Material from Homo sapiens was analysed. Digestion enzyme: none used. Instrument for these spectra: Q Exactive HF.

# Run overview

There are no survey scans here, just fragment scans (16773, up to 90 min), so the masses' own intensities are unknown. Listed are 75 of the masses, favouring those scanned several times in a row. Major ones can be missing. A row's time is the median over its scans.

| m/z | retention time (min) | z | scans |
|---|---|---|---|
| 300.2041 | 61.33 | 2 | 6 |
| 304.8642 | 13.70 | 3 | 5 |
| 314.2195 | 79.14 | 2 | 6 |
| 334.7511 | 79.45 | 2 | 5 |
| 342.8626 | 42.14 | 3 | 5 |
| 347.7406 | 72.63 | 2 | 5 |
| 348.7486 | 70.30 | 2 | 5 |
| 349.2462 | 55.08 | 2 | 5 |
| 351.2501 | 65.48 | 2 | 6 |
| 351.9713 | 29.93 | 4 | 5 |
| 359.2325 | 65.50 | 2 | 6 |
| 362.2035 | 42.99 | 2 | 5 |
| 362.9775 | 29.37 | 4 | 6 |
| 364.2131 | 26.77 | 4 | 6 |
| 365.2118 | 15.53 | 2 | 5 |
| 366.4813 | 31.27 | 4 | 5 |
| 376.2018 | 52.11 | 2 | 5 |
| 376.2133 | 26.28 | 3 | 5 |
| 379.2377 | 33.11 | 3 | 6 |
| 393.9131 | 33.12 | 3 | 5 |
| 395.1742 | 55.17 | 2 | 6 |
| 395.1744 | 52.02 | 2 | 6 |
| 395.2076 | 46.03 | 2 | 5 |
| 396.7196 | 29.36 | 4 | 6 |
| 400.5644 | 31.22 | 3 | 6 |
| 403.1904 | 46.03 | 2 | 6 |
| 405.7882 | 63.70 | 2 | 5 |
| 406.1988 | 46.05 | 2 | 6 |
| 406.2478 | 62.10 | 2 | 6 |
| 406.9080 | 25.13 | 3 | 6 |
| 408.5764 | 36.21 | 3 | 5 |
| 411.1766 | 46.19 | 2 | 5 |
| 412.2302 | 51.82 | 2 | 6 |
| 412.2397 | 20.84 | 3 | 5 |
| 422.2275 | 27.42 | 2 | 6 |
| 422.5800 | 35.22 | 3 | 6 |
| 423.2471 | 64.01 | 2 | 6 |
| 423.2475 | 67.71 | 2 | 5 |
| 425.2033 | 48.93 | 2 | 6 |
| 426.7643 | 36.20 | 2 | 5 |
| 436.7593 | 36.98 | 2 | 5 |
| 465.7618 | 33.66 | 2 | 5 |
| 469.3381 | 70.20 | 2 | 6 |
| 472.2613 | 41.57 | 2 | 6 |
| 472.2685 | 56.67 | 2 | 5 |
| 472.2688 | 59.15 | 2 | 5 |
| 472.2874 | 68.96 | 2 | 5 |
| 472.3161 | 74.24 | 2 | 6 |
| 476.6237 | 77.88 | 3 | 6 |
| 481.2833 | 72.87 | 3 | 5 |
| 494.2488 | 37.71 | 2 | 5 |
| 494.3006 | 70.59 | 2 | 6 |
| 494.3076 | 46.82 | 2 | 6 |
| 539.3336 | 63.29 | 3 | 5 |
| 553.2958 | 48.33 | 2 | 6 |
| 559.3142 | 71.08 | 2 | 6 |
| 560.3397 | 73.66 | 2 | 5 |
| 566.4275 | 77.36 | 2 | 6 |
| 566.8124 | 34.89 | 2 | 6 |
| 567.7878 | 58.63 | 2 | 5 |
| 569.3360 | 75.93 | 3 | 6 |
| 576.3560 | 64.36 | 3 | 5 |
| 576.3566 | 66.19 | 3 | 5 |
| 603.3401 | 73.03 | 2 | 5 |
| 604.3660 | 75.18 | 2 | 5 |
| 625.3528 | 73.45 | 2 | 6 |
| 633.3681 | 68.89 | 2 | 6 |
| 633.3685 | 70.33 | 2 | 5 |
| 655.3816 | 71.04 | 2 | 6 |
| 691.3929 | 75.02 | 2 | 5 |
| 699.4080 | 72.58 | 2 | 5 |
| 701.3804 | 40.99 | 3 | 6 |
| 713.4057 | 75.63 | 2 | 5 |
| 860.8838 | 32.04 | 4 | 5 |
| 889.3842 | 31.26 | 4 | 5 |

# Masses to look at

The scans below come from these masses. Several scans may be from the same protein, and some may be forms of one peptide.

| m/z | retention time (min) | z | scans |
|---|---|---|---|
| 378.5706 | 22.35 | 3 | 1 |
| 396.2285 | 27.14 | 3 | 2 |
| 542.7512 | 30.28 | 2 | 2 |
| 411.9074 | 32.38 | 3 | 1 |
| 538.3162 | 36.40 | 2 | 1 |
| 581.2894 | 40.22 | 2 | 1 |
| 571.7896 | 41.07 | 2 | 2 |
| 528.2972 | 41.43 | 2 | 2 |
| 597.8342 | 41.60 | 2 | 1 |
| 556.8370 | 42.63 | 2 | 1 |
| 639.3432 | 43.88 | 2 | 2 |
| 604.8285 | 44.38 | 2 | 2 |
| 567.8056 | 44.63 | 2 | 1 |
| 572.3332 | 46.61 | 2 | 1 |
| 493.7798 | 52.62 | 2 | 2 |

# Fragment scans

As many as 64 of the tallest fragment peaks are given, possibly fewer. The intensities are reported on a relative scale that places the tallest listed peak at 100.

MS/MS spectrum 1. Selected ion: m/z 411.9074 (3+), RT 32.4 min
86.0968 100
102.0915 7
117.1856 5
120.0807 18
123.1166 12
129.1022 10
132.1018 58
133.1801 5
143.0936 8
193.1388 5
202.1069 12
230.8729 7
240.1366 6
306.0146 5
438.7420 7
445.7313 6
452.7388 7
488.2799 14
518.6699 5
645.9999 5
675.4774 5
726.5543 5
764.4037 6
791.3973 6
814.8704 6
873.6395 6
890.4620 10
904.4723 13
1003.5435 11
Fragment assignments: 86.0968 -> imm(L/I) | 120.0807 -> imm(F) | 132.1018 -> y1 | 240.1366 -> b2-H2O | 452.7388 -> b7^2 | 791.3973 -> b6 | 904.4723 -> b7 | 1003.5435 -> b8
Peptide call: KEKEFELVVL
P(correct): 90%

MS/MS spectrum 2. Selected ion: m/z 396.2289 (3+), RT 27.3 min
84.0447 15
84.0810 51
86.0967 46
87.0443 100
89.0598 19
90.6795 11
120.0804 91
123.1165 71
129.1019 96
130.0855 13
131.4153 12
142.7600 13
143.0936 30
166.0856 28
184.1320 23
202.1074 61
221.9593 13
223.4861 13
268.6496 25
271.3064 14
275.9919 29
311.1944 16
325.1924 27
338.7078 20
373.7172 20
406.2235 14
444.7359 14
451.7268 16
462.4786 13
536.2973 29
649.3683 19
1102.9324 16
Fragment assignments: 84.0447 -> imm(E-H2O) | 84.0810 -> imm(K-NH3) | 86.0967 -> imm(L/I) | 120.0804 -> imm(F) | 166.0856 -> y1 | 268.6496 -> b4^2 | 325.1924 -> b5^2 | 373.7172 -> b6^2 | 536.2973 -> b4 | 649.3683 -> b5
Peptide call: HRIEIPFKF
P(correct): 95%

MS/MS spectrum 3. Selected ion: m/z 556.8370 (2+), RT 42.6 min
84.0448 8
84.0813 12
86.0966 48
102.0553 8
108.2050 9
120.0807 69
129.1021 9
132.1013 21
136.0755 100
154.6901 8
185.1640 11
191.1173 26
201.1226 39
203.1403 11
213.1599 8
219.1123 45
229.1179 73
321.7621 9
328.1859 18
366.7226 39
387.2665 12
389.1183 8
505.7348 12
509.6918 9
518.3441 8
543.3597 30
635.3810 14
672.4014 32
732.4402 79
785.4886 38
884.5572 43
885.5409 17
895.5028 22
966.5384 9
Fragment assignments: 84.0448 -> imm(E-H2O) | 86.0966 -> imm(L/I) | 102.0553 -> imm(E) | 132.1013 -> y1 | 201.1226 -> a2 | 229.1179 -> b2 | 328.1859 -> b3 | 387.2665 -> y3 | 543.3597 -> y5 | 672.4014 -> y6 | 785.4886 -> y7 | 884.5572 -> y8
Peptide call: VEVLEGVVRL
P(correct): 99%

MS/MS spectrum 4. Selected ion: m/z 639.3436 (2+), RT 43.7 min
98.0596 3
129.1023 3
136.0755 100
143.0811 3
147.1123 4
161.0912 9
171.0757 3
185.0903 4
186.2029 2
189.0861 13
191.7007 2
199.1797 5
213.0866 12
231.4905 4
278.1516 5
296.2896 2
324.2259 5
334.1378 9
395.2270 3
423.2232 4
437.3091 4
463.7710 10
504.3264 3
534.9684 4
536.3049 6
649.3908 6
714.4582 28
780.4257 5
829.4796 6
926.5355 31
Fragment assignments: 129.1023 -> y1-H2O | 136.0755 -> imm(Y) | 147.1123 -> y1 | 161.0912 -> a2 | 171.0757 -> b2-H2O | 185.0903 -> int(PD-CO) | 189.0861 -> b2 | 213.0866 -> int(PD) | 278.1516 -> y2 | 324.2259 -> int(PIL) | 334.1378 -> b3-H2O | 423.2232 -> int(PDPI) | 437.3091 -> int(PILL) | 463.7710 -> y8^2 | 504.3264 -> y4 | 536.3049 -> y9-H2O^2 | 649.3908 -> int(PDPILL) | 714.4582 -> y6 | 829.4796 -> y7 | 926.5355 -> y8
Peptide call: TSYPDPILLMK
P(correct): 99%

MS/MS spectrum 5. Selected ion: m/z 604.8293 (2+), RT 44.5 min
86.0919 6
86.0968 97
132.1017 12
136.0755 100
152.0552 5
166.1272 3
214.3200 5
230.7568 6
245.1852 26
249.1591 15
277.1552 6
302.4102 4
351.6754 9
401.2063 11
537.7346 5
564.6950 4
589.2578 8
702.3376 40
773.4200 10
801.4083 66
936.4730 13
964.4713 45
Fragment assignments: 86.0968 -> imm(L/I) | 132.1017 -> y1 | 136.0755 -> imm(Y) | 245.1852 -> y2 | 249.1591 -> int(YL-CO) | 277.1552 -> int(YL) | 351.6754 -> b6^2 | 401.2063 -> b7^2 | 589.2578 -> b5 | 702.3376 -> b6 | 801.4083 -> b7 | 936.4730 -> a8 | 964.4713 -> b8
Peptide call: RESDTIVYLL
P(correct): 99%

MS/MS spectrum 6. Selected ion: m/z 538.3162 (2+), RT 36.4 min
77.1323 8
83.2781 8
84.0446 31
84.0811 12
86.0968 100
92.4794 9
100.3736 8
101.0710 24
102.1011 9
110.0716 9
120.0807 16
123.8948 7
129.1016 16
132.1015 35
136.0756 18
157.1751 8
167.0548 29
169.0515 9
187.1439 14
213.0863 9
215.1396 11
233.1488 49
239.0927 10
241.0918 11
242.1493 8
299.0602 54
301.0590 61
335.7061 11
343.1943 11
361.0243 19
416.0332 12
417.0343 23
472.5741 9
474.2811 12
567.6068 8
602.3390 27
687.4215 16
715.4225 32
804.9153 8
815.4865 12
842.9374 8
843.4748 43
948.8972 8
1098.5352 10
Fragment assignments: 84.0446 -> imm(Q-NH3) | 86.0968 -> imm(L/I) | 101.0710 -> imm(Q) | 120.0807 -> imm(F) | 132.1015 -> y1 | 215.1396 -> y2-H2O | 233.1488 -> y2 | 343.1943 -> y3-H2O | 474.2811 -> b4 | 602.3390 -> b5 | 715.4225 -> b6 | 815.4865 -> a7 | 843.4748 -> b7
Peptide call: GRLFQLQTL
P(correct): 98%

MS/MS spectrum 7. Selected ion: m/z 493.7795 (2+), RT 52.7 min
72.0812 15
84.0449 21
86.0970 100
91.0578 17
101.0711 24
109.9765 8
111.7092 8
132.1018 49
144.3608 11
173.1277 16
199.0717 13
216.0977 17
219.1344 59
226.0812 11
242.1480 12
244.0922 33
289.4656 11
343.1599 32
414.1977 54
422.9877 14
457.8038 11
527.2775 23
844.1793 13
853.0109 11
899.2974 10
Fragment assignments: 72.0812 -> imm(V) | 84.0449 -> imm(E-H2O) | 86.0970 -> imm(L/I) | 101.0711 -> imm(Q) | 132.1018 -> y1 | 216.0977 -> a2 | 219.1344 -> y2 | 226.0812 -> b2-H2O | 242.1480 -> int(LQ) | 244.0922 -> b2 | 343.1599 -> b3 | 414.1977 -> b4 | 527.2775 -> b5
Peptide call: NEVAILQSL
P(correct): 95%
Runners-up: DQGLLLQSL (5%)

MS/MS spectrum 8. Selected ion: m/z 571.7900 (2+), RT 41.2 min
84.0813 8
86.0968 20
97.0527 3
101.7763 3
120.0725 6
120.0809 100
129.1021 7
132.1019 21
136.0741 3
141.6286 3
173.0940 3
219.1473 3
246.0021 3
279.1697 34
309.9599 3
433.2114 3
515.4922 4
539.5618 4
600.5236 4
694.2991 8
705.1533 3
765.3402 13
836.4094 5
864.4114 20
Fragment assignments: 84.0813 -> imm(K-NH3) | 86.0968 -> imm(L/I) | 120.0809 -> imm(F) | 132.1019 -> y1 | 279.1697 -> y2 | 694.2991 -> b6 | 765.3402 -> b7 | 836.4094 -> a8 | 864.4114 -> b8
Peptide call: KESSFDAVFL
P(correct): 90%

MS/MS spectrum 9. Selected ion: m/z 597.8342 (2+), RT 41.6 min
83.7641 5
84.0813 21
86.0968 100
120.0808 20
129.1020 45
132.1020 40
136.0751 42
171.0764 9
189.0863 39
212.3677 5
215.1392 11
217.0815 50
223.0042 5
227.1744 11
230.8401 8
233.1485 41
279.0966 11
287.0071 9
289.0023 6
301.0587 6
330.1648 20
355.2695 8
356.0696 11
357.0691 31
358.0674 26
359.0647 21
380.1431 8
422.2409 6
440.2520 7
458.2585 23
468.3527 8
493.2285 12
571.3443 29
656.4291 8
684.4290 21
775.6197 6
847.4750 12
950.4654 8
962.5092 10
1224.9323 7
Fragment assignments: 84.0813 -> imm(K-NH3) | 86.0968 -> imm(L/I) | 132.1020 -> y1 | 136.0751 -> imm(Y) | 189.0863 -> a2 | 215.1392 -> y2-H2O | 217.0815 -> b2 | 227.1744 -> int(LL) | 233.1485 -> y2 | 279.0966 -> int(YD) | 330.1648 -> y3-H2O | 355.2695 -> int(KLL) | 380.1431 -> int(YDT) | 440.2520 -> b4-H2O | 458.2585 -> b4 | 468.3527 -> int(KLLL) | 493.2285 -> y4-H2O | 571.3443 -> b5 | 656.4291 -> a6 | 684.4290 -> b6 | 962.5092 -> b8
Peptide call: SEKLLLYDTL
P(correct): 99%

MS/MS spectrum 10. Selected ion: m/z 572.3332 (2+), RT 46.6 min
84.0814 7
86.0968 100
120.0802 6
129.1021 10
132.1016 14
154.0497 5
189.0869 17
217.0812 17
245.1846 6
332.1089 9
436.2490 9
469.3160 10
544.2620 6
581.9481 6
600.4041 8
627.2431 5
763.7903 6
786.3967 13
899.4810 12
Fragment assignments: 84.0814 -> imm(K-NH3) | 86.0968 -> imm(L/I) | 132.1016 -> y1 | 189.0869 -> a2 | 217.0812 -> b2 | 245.1846 -> y2 | 332.1089 -> b3 | 544.2620 -> b5 | 600.4041 -> y5 | 786.3967 -> b7 | 899.4810 -> b8
Peptide call: SEDVIKNLIL
P(correct): 99%

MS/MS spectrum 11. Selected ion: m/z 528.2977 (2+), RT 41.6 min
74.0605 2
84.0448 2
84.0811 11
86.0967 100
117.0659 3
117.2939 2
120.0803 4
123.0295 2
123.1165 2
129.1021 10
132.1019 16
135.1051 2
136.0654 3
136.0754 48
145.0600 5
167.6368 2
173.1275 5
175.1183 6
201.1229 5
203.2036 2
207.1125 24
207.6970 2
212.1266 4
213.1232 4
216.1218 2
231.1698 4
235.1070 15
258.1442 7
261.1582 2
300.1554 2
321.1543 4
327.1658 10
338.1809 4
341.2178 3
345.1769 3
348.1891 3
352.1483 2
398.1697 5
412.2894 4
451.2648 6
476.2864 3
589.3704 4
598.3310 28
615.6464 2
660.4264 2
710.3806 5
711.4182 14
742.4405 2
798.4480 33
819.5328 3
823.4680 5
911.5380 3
Fragment assignments: 86.0967 -> imm(L/I) | 117.0659 -> a2 | 120.0803 -> imm(F) | 136.0754 -> imm(Y) | 145.0600 -> b2 | 173.1275 -> int(LS-CO) | 175.1183 -> y1 | 201.1229 -> int(LS) | 258.1442 -> b3 | 261.1582 -> int(IF) | 321.1543 -> y2-NH3 | 327.1658 -> b4-H2O | 338.1809 -> y2 | 345.1769 -> b4 | 348.1891 -> int(SIF) | 451.2648 -> y3 | 598.3310 -> y4 | 711.4182 -> y5 | 798.4480 -> y6 | 911.5380 -> y7
Peptide call: SGLSIFIYR
P(correct): 99%

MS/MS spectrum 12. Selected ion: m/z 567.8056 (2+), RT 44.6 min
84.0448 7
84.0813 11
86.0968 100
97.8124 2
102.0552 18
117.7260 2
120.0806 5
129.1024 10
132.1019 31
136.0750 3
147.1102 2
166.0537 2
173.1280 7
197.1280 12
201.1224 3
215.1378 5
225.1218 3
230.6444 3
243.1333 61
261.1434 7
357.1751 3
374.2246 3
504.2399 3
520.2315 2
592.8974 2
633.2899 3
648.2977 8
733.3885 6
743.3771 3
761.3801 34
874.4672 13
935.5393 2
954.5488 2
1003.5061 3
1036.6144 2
Fragment assignments: 84.0448 -> imm(E-H2O) | 84.0813 -> imm(K-NH3) | 86.0968 -> imm(L/I) | 102.0552 -> imm(E) | 120.0806 -> imm(F) | 132.1019 -> y1 | 243.1333 -> y2-H2O | 261.1434 -> y2 | 357.1751 -> int(DAGI) | 374.2246 -> y3 | 520.2315 -> b4 | 648.2977 -> b6 | 733.3885 -> a7 | 743.3771 -> b7-H2O | 761.3801 -> b7 | 874.4672 -> b8 | 1003.5061 -> b9
Peptide call: KEFDAGIIEL
P(correct): 99%

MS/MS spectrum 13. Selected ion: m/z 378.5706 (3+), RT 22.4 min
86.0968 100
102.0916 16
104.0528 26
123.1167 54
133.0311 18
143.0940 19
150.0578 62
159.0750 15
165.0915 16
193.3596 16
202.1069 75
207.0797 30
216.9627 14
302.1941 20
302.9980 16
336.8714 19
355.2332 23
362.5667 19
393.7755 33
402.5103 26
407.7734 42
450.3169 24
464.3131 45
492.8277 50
Fragment assignments: 86.0968 -> imm(L/I) | 104.0528 -> imm(M) | 150.0578 -> y1 | 207.0797 -> y2 | 407.7734 -> b6^2 | 464.3131 -> b7^2 | 492.8277 -> b8^2
Peptide call: RRKFLLLGM
P(correct): 90%

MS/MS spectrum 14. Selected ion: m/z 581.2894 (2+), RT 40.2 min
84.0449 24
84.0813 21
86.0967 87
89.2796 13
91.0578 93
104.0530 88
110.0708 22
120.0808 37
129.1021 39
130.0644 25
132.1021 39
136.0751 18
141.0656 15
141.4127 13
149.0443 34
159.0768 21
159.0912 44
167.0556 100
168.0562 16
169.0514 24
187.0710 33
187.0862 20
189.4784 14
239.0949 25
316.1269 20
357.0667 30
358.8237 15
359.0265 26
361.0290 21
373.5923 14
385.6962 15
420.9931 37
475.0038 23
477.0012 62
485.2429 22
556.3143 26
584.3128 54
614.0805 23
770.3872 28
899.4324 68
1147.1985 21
Fragment assignments: 84.0449 -> imm(E-H2O) | 86.0967 -> imm(L/I) | 104.0530 -> imm(M) | 132.1021 -> y1 | 159.0912 -> imm(W) | 385.6962 -> b6^2 | 485.2429 -> b4 | 556.3143 -> a5 | 584.3128 -> b5 | 770.3872 -> b6 | 899.4324 -> b7
Peptide call: REAQVWEML
P(correct): 98%

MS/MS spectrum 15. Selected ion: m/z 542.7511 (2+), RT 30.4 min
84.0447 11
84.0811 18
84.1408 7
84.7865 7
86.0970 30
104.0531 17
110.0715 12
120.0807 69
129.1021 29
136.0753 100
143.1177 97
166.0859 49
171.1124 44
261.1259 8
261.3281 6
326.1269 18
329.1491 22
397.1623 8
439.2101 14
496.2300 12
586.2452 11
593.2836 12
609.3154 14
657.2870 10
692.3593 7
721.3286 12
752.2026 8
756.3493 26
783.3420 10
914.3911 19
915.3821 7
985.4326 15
Fragment assignments: 86.0970 -> imm(L/I) | 104.0531 -> imm(M) | 110.0715 -> imm(H) | 120.0807 -> imm(F) | 136.0753 -> imm(Y) | 143.1177 -> a2 | 166.0859 -> y1 | 171.1124 -> b2 | 261.1259 -> int(IM(ox)) | 326.1269 -> int(MGH) | 329.1491 -> y2 | 397.1623 -> int(AMGH) | 439.2101 -> int(MGHI) | 496.2300 -> b5 | 609.3154 -> b6 | 756.3493 -> b7 | 783.3420 -> y6 | 914.3911 -> y7 | 985.4326 -> y8
Peptide call: VAMGHIM(ox)YF
P(correct): 99%

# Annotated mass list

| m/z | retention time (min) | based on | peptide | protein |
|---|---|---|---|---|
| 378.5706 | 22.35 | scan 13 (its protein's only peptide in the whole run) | RRKFLLLGM | CCM2L (rests on one peptide) |
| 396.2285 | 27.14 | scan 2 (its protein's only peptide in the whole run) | HRIEIPFKF | CARM1 (rests on one peptide) |
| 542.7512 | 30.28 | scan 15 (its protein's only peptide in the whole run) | VAMGHIM(ox)YF | SLC40A1 (rests on one peptide) |
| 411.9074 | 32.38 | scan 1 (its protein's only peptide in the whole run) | KEKEFELVVL | KCNJ15 (rests on one peptide) |
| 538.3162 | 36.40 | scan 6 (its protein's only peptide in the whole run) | GRLFQLQTL | CNOT6L (rests on one peptide) |
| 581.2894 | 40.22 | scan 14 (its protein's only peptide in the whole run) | REAQVWEML | MAGEF1 (rests on one peptide) |
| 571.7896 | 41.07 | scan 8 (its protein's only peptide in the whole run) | KESSFDAVFL | UGT1A8 (or a close relative) (rests on one peptide) |
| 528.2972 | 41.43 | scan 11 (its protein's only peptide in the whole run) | SGLSIFIYR | HUWE1 (rests on one peptide) |
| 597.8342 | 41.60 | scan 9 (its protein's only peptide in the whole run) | SEKLLLYDTL | BRMS1 (rests on one peptide) |
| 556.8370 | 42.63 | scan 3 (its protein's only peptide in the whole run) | VEVLEGVVRL | TNPO3 (rests on one peptide) |
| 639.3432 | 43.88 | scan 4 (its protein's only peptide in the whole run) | TSYPDPILLMK | TNFSF10 (rests on one peptide) |
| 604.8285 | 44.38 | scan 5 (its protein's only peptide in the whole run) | RESDTIVYLL | WDR72 (rests on one peptide) |
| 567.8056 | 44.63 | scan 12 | KEFDAGIIEL | SYNE1 |
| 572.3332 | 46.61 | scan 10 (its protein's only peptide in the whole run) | SEDVIKNLIL | CLTC (rests on one peptide) |
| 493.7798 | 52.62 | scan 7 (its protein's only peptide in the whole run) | NEVAILQSL | PRKD2 (rests on one peptide) |